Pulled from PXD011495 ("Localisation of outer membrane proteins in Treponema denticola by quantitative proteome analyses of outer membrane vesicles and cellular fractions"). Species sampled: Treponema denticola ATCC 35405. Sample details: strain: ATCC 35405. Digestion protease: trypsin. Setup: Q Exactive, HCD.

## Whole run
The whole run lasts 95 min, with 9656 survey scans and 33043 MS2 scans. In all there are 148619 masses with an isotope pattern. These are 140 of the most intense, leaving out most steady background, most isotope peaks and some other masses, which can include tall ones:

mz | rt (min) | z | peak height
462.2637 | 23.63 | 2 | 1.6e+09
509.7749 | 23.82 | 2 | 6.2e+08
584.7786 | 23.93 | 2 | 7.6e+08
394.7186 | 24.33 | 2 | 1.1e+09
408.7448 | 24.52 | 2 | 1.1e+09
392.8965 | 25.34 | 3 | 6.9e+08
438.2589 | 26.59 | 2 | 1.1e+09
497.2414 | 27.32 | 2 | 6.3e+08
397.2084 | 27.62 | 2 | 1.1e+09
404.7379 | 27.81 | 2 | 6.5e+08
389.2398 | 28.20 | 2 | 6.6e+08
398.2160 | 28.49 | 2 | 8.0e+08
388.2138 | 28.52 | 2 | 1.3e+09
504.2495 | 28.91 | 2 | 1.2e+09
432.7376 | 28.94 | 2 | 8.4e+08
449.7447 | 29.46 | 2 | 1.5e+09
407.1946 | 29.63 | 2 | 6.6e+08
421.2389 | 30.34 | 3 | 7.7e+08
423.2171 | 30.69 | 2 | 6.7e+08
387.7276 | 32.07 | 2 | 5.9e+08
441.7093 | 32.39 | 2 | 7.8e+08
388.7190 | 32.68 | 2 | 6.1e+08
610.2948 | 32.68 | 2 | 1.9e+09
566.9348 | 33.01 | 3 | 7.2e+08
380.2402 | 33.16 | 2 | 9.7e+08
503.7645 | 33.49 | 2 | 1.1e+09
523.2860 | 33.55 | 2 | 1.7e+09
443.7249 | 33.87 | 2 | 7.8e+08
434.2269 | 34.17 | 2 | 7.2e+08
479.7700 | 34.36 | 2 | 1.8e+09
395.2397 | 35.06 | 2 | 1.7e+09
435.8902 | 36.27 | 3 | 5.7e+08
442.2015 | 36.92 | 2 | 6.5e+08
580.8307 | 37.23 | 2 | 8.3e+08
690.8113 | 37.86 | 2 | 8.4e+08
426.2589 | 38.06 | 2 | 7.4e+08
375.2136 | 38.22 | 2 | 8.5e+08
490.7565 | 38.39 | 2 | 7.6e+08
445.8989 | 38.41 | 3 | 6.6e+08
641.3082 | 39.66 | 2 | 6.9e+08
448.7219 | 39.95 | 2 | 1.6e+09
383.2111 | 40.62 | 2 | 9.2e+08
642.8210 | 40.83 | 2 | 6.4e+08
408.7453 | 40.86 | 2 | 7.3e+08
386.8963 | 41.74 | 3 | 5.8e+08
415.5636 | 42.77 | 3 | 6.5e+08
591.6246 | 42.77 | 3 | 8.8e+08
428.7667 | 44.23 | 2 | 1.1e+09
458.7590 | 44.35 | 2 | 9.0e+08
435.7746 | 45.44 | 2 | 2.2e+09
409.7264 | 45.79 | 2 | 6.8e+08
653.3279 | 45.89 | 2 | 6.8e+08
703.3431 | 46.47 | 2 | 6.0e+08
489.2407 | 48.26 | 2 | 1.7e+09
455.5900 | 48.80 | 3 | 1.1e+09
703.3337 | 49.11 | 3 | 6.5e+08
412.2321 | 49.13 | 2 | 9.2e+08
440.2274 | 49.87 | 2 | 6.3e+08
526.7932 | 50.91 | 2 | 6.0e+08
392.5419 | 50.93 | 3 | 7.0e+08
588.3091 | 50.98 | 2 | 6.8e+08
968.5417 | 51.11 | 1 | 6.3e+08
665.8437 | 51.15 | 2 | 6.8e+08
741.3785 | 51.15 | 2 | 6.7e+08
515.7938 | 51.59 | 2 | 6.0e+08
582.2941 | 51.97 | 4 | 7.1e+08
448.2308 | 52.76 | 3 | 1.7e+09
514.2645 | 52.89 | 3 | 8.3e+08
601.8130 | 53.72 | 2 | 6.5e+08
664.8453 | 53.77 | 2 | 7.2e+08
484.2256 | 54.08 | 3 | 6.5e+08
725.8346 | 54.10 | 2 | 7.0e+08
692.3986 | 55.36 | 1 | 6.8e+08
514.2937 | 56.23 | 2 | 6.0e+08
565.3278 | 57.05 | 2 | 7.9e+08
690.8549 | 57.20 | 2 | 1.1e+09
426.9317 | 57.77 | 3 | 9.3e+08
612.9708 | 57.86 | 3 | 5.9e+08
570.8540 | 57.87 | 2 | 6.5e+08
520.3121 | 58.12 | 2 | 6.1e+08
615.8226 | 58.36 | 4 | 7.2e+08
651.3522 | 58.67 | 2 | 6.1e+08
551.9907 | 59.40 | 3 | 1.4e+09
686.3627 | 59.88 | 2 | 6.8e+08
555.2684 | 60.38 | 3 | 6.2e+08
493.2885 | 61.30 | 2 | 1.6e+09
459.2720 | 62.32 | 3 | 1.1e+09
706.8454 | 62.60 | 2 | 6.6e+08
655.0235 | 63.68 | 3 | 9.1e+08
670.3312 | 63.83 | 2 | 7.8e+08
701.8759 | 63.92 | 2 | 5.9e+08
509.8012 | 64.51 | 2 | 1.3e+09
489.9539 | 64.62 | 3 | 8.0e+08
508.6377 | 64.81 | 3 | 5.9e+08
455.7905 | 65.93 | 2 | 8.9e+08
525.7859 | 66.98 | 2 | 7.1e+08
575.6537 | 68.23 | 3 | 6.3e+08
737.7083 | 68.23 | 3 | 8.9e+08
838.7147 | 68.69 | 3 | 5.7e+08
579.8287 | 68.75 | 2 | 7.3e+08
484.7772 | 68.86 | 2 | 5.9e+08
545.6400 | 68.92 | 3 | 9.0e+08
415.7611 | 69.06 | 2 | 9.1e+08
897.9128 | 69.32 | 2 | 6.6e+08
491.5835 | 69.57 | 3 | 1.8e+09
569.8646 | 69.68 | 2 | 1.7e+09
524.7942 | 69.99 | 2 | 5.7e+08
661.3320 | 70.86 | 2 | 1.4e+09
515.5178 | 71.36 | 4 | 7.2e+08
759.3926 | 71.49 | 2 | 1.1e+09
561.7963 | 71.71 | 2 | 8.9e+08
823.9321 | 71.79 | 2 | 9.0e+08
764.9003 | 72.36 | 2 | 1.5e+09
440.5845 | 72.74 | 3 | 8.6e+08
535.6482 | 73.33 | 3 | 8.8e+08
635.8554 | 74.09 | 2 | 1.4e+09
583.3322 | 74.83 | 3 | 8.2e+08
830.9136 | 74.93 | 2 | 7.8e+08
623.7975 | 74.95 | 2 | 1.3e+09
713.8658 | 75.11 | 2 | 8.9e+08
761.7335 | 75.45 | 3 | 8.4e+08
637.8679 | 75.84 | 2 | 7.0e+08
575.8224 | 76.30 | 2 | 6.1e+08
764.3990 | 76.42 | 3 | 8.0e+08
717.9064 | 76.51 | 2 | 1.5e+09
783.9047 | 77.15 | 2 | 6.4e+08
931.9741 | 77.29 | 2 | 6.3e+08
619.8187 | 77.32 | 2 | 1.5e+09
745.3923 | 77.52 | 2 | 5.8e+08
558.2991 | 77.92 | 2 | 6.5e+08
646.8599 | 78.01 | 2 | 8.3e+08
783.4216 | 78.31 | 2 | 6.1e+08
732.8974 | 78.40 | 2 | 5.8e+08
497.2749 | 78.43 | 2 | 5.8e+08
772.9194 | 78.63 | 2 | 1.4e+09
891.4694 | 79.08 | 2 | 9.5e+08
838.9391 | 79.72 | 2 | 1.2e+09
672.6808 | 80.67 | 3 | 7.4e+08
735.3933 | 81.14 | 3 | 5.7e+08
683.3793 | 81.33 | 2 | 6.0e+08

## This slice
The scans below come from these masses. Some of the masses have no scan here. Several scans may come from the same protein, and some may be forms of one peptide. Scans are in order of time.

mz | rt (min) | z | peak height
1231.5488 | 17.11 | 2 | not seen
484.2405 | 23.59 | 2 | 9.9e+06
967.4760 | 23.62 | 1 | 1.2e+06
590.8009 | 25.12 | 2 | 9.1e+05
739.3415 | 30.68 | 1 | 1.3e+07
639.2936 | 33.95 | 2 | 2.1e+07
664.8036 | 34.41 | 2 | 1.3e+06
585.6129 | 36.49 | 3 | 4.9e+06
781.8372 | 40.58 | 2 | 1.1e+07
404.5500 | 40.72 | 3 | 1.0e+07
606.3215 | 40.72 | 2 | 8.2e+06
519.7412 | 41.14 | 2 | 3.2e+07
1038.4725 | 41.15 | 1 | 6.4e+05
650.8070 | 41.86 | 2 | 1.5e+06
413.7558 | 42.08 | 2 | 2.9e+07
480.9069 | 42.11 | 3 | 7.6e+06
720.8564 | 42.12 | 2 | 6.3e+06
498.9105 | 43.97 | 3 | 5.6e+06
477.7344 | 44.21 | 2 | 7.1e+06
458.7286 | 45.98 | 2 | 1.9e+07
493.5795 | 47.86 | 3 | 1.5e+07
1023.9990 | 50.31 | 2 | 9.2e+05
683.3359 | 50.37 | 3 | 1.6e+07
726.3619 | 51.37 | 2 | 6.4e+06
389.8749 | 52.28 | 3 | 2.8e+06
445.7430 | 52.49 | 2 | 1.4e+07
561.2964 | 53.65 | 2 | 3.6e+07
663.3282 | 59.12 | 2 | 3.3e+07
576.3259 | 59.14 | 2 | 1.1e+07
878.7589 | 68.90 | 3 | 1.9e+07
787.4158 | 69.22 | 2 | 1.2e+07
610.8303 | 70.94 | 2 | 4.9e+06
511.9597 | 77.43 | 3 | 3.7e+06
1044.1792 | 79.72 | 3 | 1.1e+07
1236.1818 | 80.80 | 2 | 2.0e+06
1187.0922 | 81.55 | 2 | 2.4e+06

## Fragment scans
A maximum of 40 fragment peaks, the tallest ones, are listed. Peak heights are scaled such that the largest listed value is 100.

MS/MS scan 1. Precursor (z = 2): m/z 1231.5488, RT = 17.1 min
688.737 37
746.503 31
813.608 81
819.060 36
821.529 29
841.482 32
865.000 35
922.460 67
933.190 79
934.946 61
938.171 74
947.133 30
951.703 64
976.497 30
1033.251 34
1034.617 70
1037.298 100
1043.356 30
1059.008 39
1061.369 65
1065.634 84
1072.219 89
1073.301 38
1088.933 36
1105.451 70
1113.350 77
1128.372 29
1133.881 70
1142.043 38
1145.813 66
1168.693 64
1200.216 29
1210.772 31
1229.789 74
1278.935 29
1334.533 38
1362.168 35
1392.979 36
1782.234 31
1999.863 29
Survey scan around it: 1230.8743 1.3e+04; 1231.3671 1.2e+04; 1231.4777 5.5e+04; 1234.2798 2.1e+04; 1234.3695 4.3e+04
Interpretation: no reliable match

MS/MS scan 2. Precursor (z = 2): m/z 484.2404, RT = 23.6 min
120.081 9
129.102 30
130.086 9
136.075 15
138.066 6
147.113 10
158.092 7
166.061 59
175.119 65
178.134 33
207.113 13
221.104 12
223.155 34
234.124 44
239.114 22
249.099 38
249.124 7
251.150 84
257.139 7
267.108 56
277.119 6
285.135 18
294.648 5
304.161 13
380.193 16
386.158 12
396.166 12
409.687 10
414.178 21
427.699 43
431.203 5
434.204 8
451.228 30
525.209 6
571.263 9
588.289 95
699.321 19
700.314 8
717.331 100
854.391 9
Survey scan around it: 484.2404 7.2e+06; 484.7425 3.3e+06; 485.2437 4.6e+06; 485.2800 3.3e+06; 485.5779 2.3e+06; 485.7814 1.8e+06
Interpretation: LHEHFER
Match confidence: confident
Other candidates: n/a
Fragment matches:
120.08 imm F
158.09 y1-NH3+
175.12 y1+
223.16 a2+
239.11 internal HE-CO
249.10 internal HE-H2O
249.12 internal FE-CO
251.15 b2+
257.14 internal HF-CO
267.11 internal HE
277.12 internal FE
285.14 internal HF
294.65 y4++
304.16 y2+
380.19 b3+
396.17 internal EHF-H2O
414.18 internal EHF
427.70 y6++
434.20 y3-NH3+
451.23 y3+
571.26 y4-NH3+
588.29 y4+
699.32 y5-H2O+
717.33 y5+
854.39 y6+

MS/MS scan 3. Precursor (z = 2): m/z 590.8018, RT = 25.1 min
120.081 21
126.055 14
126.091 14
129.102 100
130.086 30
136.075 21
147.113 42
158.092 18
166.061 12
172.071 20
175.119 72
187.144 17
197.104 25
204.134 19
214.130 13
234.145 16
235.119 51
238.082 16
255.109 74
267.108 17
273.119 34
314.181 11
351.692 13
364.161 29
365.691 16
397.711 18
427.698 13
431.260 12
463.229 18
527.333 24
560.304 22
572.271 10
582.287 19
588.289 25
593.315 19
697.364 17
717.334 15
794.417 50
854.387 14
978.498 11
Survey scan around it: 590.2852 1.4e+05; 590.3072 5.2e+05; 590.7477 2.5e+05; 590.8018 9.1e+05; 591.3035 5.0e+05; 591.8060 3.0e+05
Compared with scan 2, the neutral mass is about 213.12 Da heavier. Shared peaks include that scan's y1+, y4+, y5+, y6+ and y6++. Moved by the same mass: that scan's b3+ to 593.32 (b5+ here).
Interpretation: GRLHEHFER
Match confidence: confident
Other candidates: n/a
Fragment matches:
120.08 imm F
158.09 y1-NH3+
175.12 y1+
197.10 b2-NH3+
214.13 b2+
365.69 b6++
427.70 y6++
582.29 precursor-NH3++
588.29 y4+
593.32 b5+
717.33 y5+
854.39 y6+

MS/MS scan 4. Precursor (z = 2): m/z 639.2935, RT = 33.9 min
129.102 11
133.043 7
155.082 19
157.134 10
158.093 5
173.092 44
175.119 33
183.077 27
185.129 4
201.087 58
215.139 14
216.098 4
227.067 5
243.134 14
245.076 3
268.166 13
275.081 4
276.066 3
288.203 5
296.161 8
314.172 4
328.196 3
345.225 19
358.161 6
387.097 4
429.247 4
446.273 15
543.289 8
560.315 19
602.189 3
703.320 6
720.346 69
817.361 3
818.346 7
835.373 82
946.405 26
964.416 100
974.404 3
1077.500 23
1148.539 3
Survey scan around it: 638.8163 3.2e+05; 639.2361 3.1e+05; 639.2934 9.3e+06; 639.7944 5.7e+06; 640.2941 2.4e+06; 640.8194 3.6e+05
Interpretation: EAIEDC[Carbamidomethyl]NTGIR
Match confidence: confident
Other candidates: n/a
Fragment matches:
133.04 imm C(cam)
157.13 internal AI-CO
158.09 y1-NH3+
173.09 a2+
175.12 y1+
183.08 b2-H2O+
185.13 internal AI
201.09 b2+
215.14 internal IE-CO
216.10 internal NT
227.07 internal ED-H2O
243.13 internal IE
245.08 internal ED
275.08 internal C[Carbamidomethyl]N
276.07 internal DC[Carbamidomethyl]
288.20 y2+
296.16 b3-H2O+
314.17 b3+
328.20 y3-NH3+
345.23 y3+
358.16 internal IED
429.25 y4-NH3+
446.27 y4+
543.29 y5-NH3+
560.32 y5+
703.32 y6-NH3+
720.35 y6+
817.36 y7-H2O+
818.35 y7-NH3+
835.37 y7+
946.41 y8-H2O+
964.42 y8+
1077.50 y9+
1148.54 y10+

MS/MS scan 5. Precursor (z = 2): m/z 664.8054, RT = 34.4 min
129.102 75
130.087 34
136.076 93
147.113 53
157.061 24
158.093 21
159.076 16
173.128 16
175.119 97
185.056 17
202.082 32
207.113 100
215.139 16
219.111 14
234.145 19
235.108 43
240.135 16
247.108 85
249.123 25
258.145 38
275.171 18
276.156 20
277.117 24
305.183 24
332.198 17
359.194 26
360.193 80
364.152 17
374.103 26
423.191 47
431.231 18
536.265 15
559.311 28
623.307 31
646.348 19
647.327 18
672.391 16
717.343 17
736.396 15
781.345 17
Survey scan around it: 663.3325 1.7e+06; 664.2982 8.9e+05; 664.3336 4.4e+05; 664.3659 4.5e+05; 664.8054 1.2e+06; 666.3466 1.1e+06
Interpretation: AYEALTEM[Oxidation]EQK
Match confidence: leaning
Other candidates: n/a
Fragment matches:
129.10 y1-H2O+
130.09 y1-NH3+
136.08 imm Y
147.11 y1+
207.11 a2+
235.11 b2+
258.15 y2-NH3+
275.17 y2+
364.15 b3+
717.34 y6-CH4SO+
781.35 y6+

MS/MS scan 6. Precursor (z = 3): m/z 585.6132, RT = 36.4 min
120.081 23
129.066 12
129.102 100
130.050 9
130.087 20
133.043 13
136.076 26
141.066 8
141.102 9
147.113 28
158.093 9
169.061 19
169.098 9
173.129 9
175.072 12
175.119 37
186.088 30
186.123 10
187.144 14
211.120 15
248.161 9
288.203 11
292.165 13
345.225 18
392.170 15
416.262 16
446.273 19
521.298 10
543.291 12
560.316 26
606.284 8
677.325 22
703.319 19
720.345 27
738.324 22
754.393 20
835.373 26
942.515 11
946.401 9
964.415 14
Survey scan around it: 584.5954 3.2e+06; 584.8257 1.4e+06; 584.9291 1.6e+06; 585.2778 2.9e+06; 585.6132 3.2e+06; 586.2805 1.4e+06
Interpretation: GQYKEAIEDC[Carbamidomethyl]NTGIR as its M+1 isotope
Match confidence: confident
Other candidates: n/a
Fragment matches:
133.04 imm C(cam)
136.08 imm Y
158.09 a2+
169.06 b2-NH3+
175.12 y1+
186.09 b2+
288.20 y2+
292.17 internal YK
345.23 y3+
446.27 y4+
543.29 y5-NH3+
560.32 y5+
606.28 b5+
677.33 b6+
703.32 y6-NH3+
720.35 y6+
835.37 y7+
946.40 y8-H2O+
964.42 y8+

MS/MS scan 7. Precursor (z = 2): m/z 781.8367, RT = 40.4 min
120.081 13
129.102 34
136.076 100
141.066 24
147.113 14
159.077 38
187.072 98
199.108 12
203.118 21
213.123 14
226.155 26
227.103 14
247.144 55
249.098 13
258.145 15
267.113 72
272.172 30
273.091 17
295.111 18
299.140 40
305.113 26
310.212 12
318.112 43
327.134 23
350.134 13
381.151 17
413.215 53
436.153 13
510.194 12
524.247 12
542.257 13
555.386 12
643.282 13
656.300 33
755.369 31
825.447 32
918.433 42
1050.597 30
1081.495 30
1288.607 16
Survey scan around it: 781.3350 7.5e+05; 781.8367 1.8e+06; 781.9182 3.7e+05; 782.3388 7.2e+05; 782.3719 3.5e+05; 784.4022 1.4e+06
Interpretation: GEMYYYVNEHEK as its M+1 isotope
Match confidence: confident
Other candidates: n/a
Fragment matches:
129.10 y1-H2O+
136.08 imm Y
147.11 y1+
159.08 a2+
187.07 b2+
258.15 y2-H2O+
295.11 internal MY
299.14 internal YY-CO
318.11 b3+
327.13 internal YY
381.15 internal NEH
413.22 y3+
510.19 internal NEHE
524.25 y4-H2O+
542.26 y4+
656.30 y5+
755.37 y6+
918.43 y7+
1081.50 y8+

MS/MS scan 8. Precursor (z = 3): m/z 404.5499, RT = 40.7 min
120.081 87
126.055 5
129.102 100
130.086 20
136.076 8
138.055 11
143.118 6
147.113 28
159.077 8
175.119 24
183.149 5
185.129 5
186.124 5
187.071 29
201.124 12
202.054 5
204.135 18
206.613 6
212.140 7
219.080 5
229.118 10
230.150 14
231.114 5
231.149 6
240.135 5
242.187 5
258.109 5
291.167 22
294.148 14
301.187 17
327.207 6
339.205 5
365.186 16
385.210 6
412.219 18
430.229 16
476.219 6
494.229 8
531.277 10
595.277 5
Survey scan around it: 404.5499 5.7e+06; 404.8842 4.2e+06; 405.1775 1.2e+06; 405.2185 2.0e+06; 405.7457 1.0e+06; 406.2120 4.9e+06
Interpretation: IKVEFTEAM[Oxidation]K
Match confidence: fairly confident
Other candidates: n/a
Fragment matches:
120.08 imm F
129.10 y1-H2O+
130.09 y1-NH3+
147.11 y1+
230.15 y2-CH4SO+
242.19 b2+
294.15 y2+
301.19 y3-CH4SO+
365.19 y3+
430.23 y4-CH4SO+
476.22 y4-H2O+
494.23 y4+
531.28 y5-CH4SO+
595.28 y5+

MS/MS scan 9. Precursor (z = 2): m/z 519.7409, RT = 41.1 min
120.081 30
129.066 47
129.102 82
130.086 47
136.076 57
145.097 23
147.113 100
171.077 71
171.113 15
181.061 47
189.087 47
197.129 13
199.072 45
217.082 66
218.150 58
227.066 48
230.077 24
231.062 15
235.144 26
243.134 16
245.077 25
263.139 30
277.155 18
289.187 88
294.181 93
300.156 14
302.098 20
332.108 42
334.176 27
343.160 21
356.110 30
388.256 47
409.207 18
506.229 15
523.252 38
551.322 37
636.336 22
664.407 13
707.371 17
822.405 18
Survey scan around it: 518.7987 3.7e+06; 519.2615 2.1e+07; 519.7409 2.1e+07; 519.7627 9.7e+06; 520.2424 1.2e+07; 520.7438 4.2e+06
Interpretation: TDDAINDFK
Match confidence: confident
Other candidates: n/a
Fragment matches:
120.08 imm F
129.10 y1-H2O+
130.09 y1-NH3+
147.11 y1+
189.09 a2+
199.07 b2-H2O+
217.08 b2+
230.08 internal ND
231.06 internal DD
277.16 y2-NH3+
294.18 y2+
300.16 internal DAI
302.10 internal DDA
332.11 b3+
343.16 internal IND
409.21 y3+
506.23 y4-NH3+
523.25 y4+
636.34 y5+
707.37 y6+
822.41 y7+

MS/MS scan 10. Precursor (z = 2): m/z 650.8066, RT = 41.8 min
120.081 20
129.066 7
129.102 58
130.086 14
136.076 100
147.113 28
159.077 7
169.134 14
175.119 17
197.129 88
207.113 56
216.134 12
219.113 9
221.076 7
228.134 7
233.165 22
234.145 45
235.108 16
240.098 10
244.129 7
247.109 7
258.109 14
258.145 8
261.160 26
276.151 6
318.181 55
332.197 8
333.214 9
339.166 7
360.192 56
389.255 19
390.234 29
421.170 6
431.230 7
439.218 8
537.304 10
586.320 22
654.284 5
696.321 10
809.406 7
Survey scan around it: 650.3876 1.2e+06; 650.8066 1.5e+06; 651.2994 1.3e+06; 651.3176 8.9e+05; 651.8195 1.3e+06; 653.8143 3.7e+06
Interpretation: AYEQINE[Methyl]YEK
Match confidence: leaning
Other candidates: n/a
Fragment matches:
129.10 y1-H2O+
130.09 y1-NH3+
136.08 imm Y
147.11 y1+
207.11 a2+
235.11 b2+
258.15 y2-H2O+
421.17 internal YEQ
439.22 y3+
696.32 y5+
809.41 y6+

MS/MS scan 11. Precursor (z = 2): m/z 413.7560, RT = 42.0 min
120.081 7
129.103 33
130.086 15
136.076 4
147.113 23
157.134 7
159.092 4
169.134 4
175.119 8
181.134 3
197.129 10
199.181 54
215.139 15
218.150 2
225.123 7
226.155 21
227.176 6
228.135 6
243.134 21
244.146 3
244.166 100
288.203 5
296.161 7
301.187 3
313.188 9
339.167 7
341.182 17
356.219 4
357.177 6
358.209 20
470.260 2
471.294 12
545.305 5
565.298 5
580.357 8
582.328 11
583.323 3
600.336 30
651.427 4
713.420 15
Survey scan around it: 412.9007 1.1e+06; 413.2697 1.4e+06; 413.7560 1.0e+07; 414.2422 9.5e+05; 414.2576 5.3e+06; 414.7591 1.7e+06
Interpretation: IIELNPK
Match confidence: confident
Other candidates: n/a
Fragment matches:
129.10 y1-H2O+
130.09 y1-NH3+
147.11 y1+
199.18 a2+
215.14 internal IE-CO
225.12 internal IE-H2O
226.16 y2-H2O+
227.18 b2+
228.14 internal LN
243.13 internal IE
244.17 y2+
339.17 internal ELN-H2O
341.18 y3-NH3+
356.22 b3+
357.18 internal ELN
358.21 y3+
470.26 internal IELN
471.29 y4+
582.33 y5-H2O+
600.34 y5+
713.42 y6+

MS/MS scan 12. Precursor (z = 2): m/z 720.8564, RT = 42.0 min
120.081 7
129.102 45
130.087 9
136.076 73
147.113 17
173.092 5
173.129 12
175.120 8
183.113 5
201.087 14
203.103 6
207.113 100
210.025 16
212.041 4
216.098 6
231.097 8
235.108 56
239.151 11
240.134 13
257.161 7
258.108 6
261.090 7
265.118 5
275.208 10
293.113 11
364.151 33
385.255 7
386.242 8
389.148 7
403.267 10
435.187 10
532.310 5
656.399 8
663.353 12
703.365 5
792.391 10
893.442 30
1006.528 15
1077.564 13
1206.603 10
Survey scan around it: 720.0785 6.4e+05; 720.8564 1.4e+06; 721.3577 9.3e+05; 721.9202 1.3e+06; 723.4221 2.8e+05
Interpretation: AYEALTEMEQKK
Match confidence: confident
Other candidates: n/a
Fragment matches:
129.10 y1-H2O+
130.09 y1-NH3+
136.08 imm Y
147.11 y1+
173.09 internal EA-CO
201.09 internal EA
203.10 internal TE-CO
207.11 a2+
231.10 internal TE
235.11 b2+
257.16 internal QK
258.11 internal EQ
261.09 internal EM
265.12 internal YE-CO
275.21 y2+
293.11 internal YE
364.15 b3+
385.26 y3-H2O+
386.24 y3-NH3+
389.15 internal MEQ
403.27 y3+
435.19 b4+
532.31 y4+
663.35 y5+
792.39 y6+
893.44 y7+
1006.53 y8+
1077.56 y9+
1206.60 y10+

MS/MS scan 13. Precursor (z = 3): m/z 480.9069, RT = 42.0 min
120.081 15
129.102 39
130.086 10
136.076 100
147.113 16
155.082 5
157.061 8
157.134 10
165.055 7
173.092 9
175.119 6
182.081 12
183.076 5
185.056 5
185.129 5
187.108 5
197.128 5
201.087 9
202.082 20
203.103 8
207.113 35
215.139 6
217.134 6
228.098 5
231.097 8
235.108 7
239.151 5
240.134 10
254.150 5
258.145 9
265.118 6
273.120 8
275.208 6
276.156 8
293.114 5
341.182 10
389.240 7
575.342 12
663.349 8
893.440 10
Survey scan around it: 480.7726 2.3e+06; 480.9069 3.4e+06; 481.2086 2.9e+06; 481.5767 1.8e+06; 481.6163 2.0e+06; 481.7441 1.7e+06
The same neutral mass as scan 12, in a different charge state and at about the same time. The peaks in common include that scan's b2+, y1+, y2+, y5+ and y7+.
Interpretation: AYEALTEMEQKK
Match confidence: fairly confident
Other candidates: n/a
Fragment matches:
129.10 y1-H2O+
130.09 y1-NH3+
136.08 imm Y
147.11 y1+
157.13 internal AL-CO
173.09 internal EA-CO
183.08 internal EA-H2O
185.13 internal AL
197.13 internal LT-H2O
201.09 internal EA
203.10 internal TE-CO
207.11 a2+
215.14 internal LT
231.10 internal TE
235.11 b2+
258.15 y4-NH3++
265.12 internal YE-CO
275.21 y2+
293.11 internal YE
663.35 y5+
893.44 y7+

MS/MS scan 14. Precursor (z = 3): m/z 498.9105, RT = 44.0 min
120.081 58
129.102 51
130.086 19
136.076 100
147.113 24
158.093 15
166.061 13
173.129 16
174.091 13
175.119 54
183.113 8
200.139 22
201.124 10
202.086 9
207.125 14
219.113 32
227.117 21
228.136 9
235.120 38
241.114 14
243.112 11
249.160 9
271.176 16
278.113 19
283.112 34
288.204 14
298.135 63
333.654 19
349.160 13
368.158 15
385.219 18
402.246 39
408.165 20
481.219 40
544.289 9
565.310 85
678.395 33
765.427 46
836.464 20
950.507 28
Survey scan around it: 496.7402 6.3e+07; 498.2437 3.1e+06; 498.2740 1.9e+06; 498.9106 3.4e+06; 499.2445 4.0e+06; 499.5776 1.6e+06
Interpretation: M[Oxidation]YPHNASLYNIR
Match confidence: confident
Other candidates: n/a
Fragment matches:
136.08 imm Y
158.09 y1-NH3+
173.13 internal SL-CO
175.12 y1+
183.11 internal SL-H2O
200.14 internal NI-CO
201.12 internal SL
207.13 internal PH-CO
228.14 internal NI
235.12 internal PH
271.18 y2-NH3+
278.11 internal YN
283.11 a2+
288.20 y2+
349.16 internal PHN
385.22 y3-NH3+
402.25 y3+
481.22 b4-CH4SO+
544.29 y9++
565.31 y4+
678.40 y5+
765.43 y6+
836.46 y7+
950.51 y8+

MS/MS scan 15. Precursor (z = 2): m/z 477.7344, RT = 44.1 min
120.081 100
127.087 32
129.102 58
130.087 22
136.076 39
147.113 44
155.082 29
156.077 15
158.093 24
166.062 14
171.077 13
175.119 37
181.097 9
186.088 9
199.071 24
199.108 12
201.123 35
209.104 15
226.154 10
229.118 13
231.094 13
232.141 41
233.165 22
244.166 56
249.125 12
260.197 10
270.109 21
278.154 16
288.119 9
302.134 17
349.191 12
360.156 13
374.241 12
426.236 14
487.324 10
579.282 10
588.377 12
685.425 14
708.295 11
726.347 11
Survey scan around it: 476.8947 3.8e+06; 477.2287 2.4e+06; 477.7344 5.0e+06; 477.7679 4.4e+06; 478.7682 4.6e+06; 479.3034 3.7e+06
Interpretation: VEFTEAMK
Match confidence: confident
Other candidates: n/a
Fragment matches:
120.08 imm F
129.10 y1-H2O+
130.09 y1-NH3+
147.11 y1+
201.12 a2+
229.12 b2+
278.15 y2+
302.13 internal TEA
349.19 y3+
579.28 y5+
726.35 y6+

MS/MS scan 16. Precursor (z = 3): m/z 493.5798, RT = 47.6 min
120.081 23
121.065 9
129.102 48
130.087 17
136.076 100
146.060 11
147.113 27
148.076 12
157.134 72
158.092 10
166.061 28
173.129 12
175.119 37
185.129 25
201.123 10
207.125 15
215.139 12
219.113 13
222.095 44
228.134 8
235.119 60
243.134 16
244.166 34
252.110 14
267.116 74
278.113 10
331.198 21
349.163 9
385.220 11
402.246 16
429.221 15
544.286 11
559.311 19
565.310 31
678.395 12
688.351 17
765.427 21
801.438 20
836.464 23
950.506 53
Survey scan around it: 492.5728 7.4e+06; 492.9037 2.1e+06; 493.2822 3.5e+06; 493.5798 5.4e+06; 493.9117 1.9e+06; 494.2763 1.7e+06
Against scan 14, the neutral mass is about 15.99 Da lighter. Shared peaks include that scan's y1+, y3+, y4+, y5+, y6+, y7+, y8+ and y9++.
Interpretation: MYPHNASLYNIR
Match confidence: confident
Other candidates: n/a
Fragment matches:
136.08 imm Y
158.09 y1-NH3+
175.12 y1+
267.12 a2+
349.16 internal PHN
385.22 y3-NH3+
402.25 y3+
544.29 y9++
565.31 y4+
678.40 y5+
765.43 y6+
836.46 y7+
950.51 y8+

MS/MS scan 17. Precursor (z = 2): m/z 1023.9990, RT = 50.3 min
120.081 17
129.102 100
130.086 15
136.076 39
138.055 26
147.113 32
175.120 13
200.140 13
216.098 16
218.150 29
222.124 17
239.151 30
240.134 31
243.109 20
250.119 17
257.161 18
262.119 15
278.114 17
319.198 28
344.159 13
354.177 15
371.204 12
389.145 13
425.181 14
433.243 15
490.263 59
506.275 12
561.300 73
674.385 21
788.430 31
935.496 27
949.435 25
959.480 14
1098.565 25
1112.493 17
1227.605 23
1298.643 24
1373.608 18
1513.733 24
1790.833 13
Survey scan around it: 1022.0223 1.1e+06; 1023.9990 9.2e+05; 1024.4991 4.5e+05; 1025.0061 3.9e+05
Interpretation: KQNYSQAEYFNIAGNTAK
Match confidence: confident
Other candidates: n/a
Fragment matches:
120.08 imm F
129.10 y1-H2O+
130.09 y1-NH3+
136.08 imm Y
147.11 y1+
200.14 y2-H2O+
216.10 internal SQ
218.15 y2+
239.15 b2-H2O+
240.13 b2-NH3+
243.11 internal QN
250.12 internal NY-CO
257.16 b2+
262.12 internal FN
278.11 internal NY
319.20 y3+
344.16 internal AGNT
354.18 b3-NH3+
371.20 b3+
425.18 internal YFN
433.24 y4+
490.26 y5+
561.30 y6+
674.39 y7+
788.43 y8+
935.50 y9+
949.44 b8+
1098.57 y10+
1112.49 b9+
1227.61 y11+
1298.64 y12+
1373.61 b11+
1513.73 y14+
1790.83 y16+

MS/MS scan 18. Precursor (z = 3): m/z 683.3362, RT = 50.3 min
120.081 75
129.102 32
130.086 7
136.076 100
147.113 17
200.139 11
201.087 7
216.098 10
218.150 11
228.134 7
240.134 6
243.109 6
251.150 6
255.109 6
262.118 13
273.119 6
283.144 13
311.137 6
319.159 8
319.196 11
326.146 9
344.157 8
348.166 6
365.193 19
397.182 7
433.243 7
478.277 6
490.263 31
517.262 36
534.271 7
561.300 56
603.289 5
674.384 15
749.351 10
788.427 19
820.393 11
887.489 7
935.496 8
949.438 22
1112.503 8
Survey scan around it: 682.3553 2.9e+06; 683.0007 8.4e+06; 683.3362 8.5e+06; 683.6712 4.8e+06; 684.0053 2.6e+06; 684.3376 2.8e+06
Interpretation: KQNYSQAEYFNIAGNTAK as its M+1 isotope
Match confidence: confident
Other candidates: n/a
Fragment matches:
120.08 b2-H2O++
129.10 y1-H2O+
130.09 y1-NH3+
136.08 imm Y
147.11 y1+
200.14 y2-H2O+
201.09 internal AE
216.10 internal SQ
218.15 y2+
228.13 internal NI
240.13 b2-NH3+
243.11 internal QN
255.11 internal GNT-H2O
262.12 internal FN
273.12 internal GNT
283.14 internal YF-CO
311.14 internal YF
319.20 y3+
344.16 internal AGNT
433.24 y4+
490.26 y5+
534.27 b4+
561.30 y6+
603.29 b5-H2O+
674.38 y7+
788.43 y8+
820.39 b7+
935.50 y9+
949.44 b8+
1112.50 b9+

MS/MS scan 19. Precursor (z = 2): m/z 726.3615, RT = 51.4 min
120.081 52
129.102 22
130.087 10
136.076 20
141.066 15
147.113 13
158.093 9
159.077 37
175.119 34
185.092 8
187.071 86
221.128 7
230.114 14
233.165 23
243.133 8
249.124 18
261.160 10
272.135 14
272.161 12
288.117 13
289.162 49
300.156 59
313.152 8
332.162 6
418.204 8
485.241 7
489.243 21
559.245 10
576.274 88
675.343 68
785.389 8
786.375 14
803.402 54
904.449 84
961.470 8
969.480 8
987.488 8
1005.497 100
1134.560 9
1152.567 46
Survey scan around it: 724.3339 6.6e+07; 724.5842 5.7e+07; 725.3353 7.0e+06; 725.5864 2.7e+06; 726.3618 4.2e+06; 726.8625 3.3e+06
Interpretation: GELFTTQVSAENR
Match confidence: confident
Other candidates: n/a
Fragment matches:
120.08 imm F
158.09 y1-NH3+
159.08 a2+
175.12 y1+
187.07 b2+
221.13 internal FT-CO
230.11 internal TQ
233.17 internal LF-CO
243.13 internal EL
249.12 internal FT
261.16 internal LF
272.14 y2-NH3+
272.16 a3+
288.12 internal SAE
289.16 y2+
300.16 b3+
418.20 y3+
489.24 y4+
559.25 y5-NH3+
576.27 y5+
675.34 y6+
785.39 y7-H2O+
786.38 y7-NH3+
803.40 y7+
904.45 y8+
987.49 y9-H2O+
1005.50 y9+
1134.56 y10-H2O+
1152.57 y10+

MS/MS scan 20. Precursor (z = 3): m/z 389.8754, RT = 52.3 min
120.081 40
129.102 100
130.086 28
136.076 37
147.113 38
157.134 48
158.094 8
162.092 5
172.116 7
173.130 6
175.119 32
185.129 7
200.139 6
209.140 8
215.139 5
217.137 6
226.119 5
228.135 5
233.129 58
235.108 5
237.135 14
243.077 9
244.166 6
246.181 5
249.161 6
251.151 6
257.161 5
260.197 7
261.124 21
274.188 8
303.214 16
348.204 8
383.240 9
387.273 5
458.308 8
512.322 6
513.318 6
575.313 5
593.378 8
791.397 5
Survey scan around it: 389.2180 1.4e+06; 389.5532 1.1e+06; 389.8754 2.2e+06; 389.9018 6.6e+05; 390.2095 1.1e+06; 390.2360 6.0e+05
Interpretation: AIKDFDM[Oxidation]AIK
Match confidence: fairly confident
Other candidates: n/a
Fragment matches:
120.08 imm F
129.10 y1-H2O+
130.09 y1-NH3+
147.11 y1+
157.13 a2+
185.13 b2+
260.20 y2+
575.31 b5+
791.40 y7-CH4SO+

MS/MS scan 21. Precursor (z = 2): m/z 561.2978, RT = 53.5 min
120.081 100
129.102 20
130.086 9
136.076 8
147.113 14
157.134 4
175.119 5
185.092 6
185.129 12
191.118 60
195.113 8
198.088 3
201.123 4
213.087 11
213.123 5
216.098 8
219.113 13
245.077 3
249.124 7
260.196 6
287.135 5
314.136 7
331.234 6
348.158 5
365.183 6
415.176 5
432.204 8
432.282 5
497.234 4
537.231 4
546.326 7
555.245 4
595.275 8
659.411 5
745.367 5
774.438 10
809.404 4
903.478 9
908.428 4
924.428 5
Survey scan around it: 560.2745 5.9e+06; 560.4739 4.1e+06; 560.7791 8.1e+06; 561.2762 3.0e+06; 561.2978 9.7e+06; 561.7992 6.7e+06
Interpretation: AFEDINTAIK
Match confidence: confident
Other candidates: n/a
Fragment matches:
120.08 imm F
129.10 y1-H2O+
130.09 y1-NH3+
147.11 y1+
157.13 internal AI-CO
185.13 internal AI
191.12 a2+
198.09 internal NT-H2O
216.10 internal NT
219.11 b2+
245.08 internal ED
260.20 y2+
287.14 internal NTA
331.23 y3+
348.16 b3+
432.28 y4+
546.33 y5+
659.41 y6+
774.44 y7+
903.48 y8+

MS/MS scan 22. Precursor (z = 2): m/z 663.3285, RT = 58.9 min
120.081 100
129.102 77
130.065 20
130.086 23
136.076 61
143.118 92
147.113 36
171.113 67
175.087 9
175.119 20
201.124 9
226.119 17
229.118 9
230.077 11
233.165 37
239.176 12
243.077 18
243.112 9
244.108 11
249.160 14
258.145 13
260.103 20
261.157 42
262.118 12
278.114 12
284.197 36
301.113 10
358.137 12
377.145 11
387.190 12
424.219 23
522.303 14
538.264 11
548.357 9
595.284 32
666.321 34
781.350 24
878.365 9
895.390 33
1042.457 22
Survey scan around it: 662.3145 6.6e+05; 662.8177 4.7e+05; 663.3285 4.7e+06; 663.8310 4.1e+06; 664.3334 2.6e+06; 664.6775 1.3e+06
Interpretation: GLLFNDAGNYNK
Match confidence: confident
Other candidates: n/a
Fragment matches:
120.08 imm F
129.10 y1-H2O+
130.09 y1-NH3+
136.08 imm Y
143.12 a2+
147.11 y1+
171.11 b2+
230.08 internal ND
261.16 y2+
262.12 internal FN
278.11 internal NY
284.20 b3+
301.11 internal NDA
358.14 internal NDAG
377.15 internal FND
424.22 y3+
538.26 y4+
595.28 y5+
666.32 y6+
781.35 y7+
878.37 y8-NH3+
895.39 y8+
1042.46 y9+

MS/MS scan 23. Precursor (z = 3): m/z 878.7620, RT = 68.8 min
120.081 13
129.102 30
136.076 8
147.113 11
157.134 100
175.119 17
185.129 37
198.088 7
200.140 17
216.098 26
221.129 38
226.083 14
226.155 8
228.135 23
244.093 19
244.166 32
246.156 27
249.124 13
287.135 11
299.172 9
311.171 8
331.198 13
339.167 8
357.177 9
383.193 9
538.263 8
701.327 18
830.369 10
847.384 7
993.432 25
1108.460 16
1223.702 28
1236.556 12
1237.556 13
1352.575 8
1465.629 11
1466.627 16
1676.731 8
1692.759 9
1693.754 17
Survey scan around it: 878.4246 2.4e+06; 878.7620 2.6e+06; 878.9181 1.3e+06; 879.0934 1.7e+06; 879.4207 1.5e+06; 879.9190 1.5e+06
Interpretation: AIENLNTAINLNDKDYEYYEAR as its M+2 isotope
Match confidence: fairly confident
Other candidates: n/a
Fragment matches:
136.08 imm Y
157.13 a2+
175.12 y1+
185.13 b2+
198.09 internal NT-H2O
200.14 internal NL-CO
216.10 internal NT
226.08 internal EN-H2O
228.14 internal NL
244.09 internal EN
246.16 y2+
287.14 internal NTA
299.17 internal AIN
339.17 internal IEN-H2O
357.18 internal IEN
538.26 y4+
701.33 y5+
830.37 y6+
993.43 y7+
1108.46 y8+
1236.56 y9+
1237.56 y9+ isotope
1465.63 y11+
1466.63 y11+ isotope
1692.76 y13+
1693.75 y13+ isotope

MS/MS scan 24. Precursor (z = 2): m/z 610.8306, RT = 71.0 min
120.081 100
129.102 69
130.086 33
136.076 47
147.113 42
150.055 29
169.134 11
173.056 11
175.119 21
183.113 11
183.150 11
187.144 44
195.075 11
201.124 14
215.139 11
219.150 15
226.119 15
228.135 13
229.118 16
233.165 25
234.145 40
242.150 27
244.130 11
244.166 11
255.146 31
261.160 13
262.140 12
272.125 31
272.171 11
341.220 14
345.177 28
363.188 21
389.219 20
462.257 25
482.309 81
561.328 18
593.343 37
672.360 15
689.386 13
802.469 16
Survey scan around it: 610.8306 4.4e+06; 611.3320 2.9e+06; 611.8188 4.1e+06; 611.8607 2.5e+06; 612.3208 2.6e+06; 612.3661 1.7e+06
Interpretation: GDVFLQVVESK
Match confidence: confident
Other candidates: n/a
Fragment matches:
120.08 imm F
129.10 y1-H2O+
130.09 y1-NH3+
147.11 y1+
173.06 b2+
234.15 y2+
244.13 a3+
272.13 b3+
341.22 internal LQV
345.18 y3-H2O+
363.19 y3+
389.22 internal FLQ
462.26 y4+
561.33 y5+
672.36 y6-NH3+
689.39 y6+
802.47 y7+

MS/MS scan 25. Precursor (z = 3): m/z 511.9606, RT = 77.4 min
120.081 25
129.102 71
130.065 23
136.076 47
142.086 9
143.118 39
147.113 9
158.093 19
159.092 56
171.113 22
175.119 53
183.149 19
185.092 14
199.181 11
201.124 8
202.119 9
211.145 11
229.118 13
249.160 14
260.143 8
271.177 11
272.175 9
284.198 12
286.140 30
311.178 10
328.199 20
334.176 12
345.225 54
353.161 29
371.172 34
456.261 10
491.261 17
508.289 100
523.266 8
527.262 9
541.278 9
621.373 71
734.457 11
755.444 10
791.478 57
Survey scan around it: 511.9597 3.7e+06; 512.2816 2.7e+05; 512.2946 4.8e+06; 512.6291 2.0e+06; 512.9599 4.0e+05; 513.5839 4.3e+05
Interpretation: MKPSWIGILYGIR
Match confidence: confident
Other candidates: n/a
Fragment matches:
136.08 imm Y
143.12 internal IG-CO
158.09 y1-NH3+
159.09 imm W
171.11 internal IG
175.12 y1+
185.09 internal PS
260.14 b2+
271.18 y2-NH3+
284.20 internal IGI
328.20 y3-NH3+
334.18 internal LYG
345.23 y3+
353.16 internal PSW-H2O
371.17 internal PSW
491.26 y4-NH3+
508.29 y4+
541.28 internal PSWIG
621.37 y5+
734.46 y6+
791.48 y7+

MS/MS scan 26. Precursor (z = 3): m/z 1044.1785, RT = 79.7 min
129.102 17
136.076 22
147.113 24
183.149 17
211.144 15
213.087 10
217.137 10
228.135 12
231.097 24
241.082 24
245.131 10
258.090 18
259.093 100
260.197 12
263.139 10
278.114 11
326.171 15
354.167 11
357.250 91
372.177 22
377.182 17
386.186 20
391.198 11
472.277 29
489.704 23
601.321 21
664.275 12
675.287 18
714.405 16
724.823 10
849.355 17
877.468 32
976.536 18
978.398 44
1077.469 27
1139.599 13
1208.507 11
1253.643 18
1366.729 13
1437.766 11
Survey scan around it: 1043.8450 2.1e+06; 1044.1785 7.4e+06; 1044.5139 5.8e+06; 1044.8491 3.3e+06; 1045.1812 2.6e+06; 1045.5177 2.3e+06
Interpretation: EEIPC[Carbamidomethyl]KYDGQEVMLALNYVYIEDPLK as its M+1 isotope
Match confidence: confident
Other candidates: n/a
Fragment matches:
129.10 y1-H2O+
136.08 imm Y
147.11 y1+
183.15 internal IP-CO
211.14 internal IP
213.09 internal DP
217.14 internal ML-CO
228.14 internal LN
231.10 a2+
241.08 b2-H2O+
245.13 internal ML
258.09 internal PC[Carbamidomethyl]
259.09 b2+
260.20 y2+
263.14 internal YV
278.11 internal NY
326.17 internal DPL
354.17 b3-H2O+
357.25 y3+
372.18 b3+
377.18 internal NYV
386.19 internal PC[Carbamidomethyl]K
391.20 internal LNY
472.28 y4+
601.32 y5+
664.28 internal PC[Carbamidomethyl]KYD
675.29 b11++
714.41 y6+
724.82 b12++
877.47 y7+
976.54 y8+
1139.60 y9+
1253.64 y10+
1366.73 y11+
1437.77 y12+

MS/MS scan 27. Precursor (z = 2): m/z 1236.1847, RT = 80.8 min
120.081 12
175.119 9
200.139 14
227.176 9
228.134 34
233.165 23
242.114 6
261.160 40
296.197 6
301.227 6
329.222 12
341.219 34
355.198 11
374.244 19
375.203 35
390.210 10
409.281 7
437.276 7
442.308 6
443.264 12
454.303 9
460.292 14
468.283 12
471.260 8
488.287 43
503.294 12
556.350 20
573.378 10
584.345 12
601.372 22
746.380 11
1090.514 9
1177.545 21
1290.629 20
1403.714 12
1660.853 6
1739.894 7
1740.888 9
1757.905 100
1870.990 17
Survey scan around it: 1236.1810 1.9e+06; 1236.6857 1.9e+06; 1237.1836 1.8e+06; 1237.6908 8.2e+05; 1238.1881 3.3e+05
Interpretation: IFLNILPGSLIISSQENEIGSAR
Match confidence: confident
Other candidates: n/a
Fragment matches:
120.08 imm F
175.12 y1+
200.14 internal LN-CO
227.18 internal IL
228.13 internal LN
233.17 a2+
242.11 internal PGS
261.16 b2+
341.22 internal LNI
355.20 internal LPGS
374.24 b3+
375.20 internal FLN
390.21 y4+
454.30 internal LNIL
460.29 a4+
468.28 internal PGSLI
471.26 b4-NH3+
488.29 b4+
503.29 y5+
573.38 a5+
584.35 b5-NH3+
601.37 b5+
746.38 y7+
1090.51 y10+
1177.55 y11+
1290.63 y12+
1403.71 y13+
1660.85 y16+
1739.89 y17-H2O+
1740.89 y17-NH3+
1757.91 y17+
1870.99 y18+

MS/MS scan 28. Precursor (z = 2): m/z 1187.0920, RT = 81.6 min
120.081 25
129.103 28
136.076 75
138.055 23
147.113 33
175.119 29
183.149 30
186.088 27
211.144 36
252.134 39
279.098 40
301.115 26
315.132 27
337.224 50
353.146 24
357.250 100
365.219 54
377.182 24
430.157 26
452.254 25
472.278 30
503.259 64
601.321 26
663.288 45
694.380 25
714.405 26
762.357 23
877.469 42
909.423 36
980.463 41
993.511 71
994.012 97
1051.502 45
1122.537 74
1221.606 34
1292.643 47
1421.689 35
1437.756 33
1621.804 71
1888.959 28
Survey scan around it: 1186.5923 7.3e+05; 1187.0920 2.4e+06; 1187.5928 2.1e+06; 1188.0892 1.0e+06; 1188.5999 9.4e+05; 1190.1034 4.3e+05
Interpretation: YDGQEVMLALNYVYIEDPLK
Match confidence: fairly confident
Other candidates: n/a
Fragment matches:
129.10 y1-H2O+
136.08 imm Y
147.11 y1+
279.10 b2+
301.12 internal DGQ
315.13 internal GQE
357.25 y3+
377.18 internal NYV
430.16 internal DGQE
472.28 y4+
601.32 y5+
714.41 y6+
877.47 y7+
1437.76 y12+

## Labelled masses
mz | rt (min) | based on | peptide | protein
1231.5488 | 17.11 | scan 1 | no label | -
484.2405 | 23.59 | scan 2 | LHEHFER | TPR domain protein (Q73QL3)
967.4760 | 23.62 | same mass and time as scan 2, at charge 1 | LHEHFER | TPR domain protein (Q73QL3)
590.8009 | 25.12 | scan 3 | GRLHEHFER | TPR domain protein (Q73QL3)
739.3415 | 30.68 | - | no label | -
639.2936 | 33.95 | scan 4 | EAIEDC[Carbamidomethyl]NTGIR | TPR domain protein (Q73QL3)
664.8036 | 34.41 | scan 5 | AYEALTEM[Oxidation]EQK (uncertain) | TPR domain protein (Q73QL3), if the peptide is right
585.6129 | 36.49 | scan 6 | GQYKEAIEDC[Carbamidomethyl]NTGIR as its M+1 isotope | TPR domain protein (Q73QL3)
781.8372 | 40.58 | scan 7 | GEMYYYVNEHEK as its M+1 isotope | TPR domain protein (Q73QL3)
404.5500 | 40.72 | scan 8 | IKVEFTEAM[Oxidation]K | dnaN
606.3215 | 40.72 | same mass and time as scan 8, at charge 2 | IKVEFTEAM[Oxidation]K | dnaN
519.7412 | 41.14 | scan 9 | TDDAINDFK | TPR domain protein (Q73QL3)
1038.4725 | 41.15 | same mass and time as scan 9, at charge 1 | TDDAINDFK | TPR domain protein (Q73QL3)
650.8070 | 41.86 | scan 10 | AYEQINE[Methyl]YEK (uncertain) | TPR domain protein (Q73QL3), if the peptide is right
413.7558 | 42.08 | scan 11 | IIELNPK | TPR domain protein (Q73QL3)
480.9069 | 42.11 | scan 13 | AYEALTEMEQKK | TPR domain protein (Q73QL3)
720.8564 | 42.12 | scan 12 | AYEALTEMEQKK | TPR domain protein (Q73QL3)
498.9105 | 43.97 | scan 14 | M[Oxidation]YPHNASLYNIR | TPR domain protein (Q73QL3)
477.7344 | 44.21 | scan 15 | VEFTEAMK | dnaN
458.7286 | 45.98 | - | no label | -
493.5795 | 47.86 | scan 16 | MYPHNASLYNIR | TPR domain protein (Q73QL3)
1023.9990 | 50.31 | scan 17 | KQNYSQAEYFNIAGNTAK | TPR domain protein (Q73QL3)
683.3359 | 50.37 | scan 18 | KQNYSQAEYFNIAGNTAK as its M+1 isotope | TPR domain protein (Q73QL3)
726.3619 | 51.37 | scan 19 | GELFTTQVSAENR | DNA-binding protein (Q73PD4)
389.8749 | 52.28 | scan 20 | AIKDFDM[Oxidation]AIK | TPR domain protein (Q73QL3)
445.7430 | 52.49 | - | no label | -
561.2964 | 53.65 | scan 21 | AFEDINTAIK | TPR domain protein (Q73QL3)
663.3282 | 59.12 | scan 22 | GLLFNDAGNYNK | TPR domain protein (Q73QL3)
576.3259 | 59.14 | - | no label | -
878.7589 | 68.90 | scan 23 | AIENLNTAINLNDKDYEYYEAR as its M+2 isotope | TPR domain protein (Q73QL3)
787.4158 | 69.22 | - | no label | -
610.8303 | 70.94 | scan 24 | GDVFLQVVESK | DNA-binding protein (Q73PD4)
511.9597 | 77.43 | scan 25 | MKPSWIGILYGIR | TPR domain protein (Q73QL3)
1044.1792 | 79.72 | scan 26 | EEIPC[Carbamidomethyl]KYDGQEVMLALNYVYIEDPLK as its M+1 isotope | dnaN
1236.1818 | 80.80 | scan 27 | IFLNILPGSLIISSQENEIGSAR | dnaN
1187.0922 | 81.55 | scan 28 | YDGQEVMLALNYVYIEDPLK | dnaN

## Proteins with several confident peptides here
- Scans 2, 3, 4, 6, 7, 9, 11, 12, 13, 14, 16, 17, 18, 20, 21, 22, 23 and 25: 15 peptides of TPR domain protein (TDE_0430, Q73QL3). These scans cover residues 34-51, 81-92, 100-106, 115-148, 161-170, 183-200, 239-251, 259-285, 298-307 and 327-338 of its 338 residues. Scans 5 and 10 may belong here too.
- Scans 8, 15, 26, 27 and 28: 5 peptides of Beta sliding clamp (dnaN, Q73R60). These scans cover residues 281-329 and 336-345 of its 367 residues.
- Scans 19 and 24: 2 peptides of DNA-binding protein (TDE_0865, Q73PD4). These scans cover residues 5-17 and 29-39 of its 130 residues.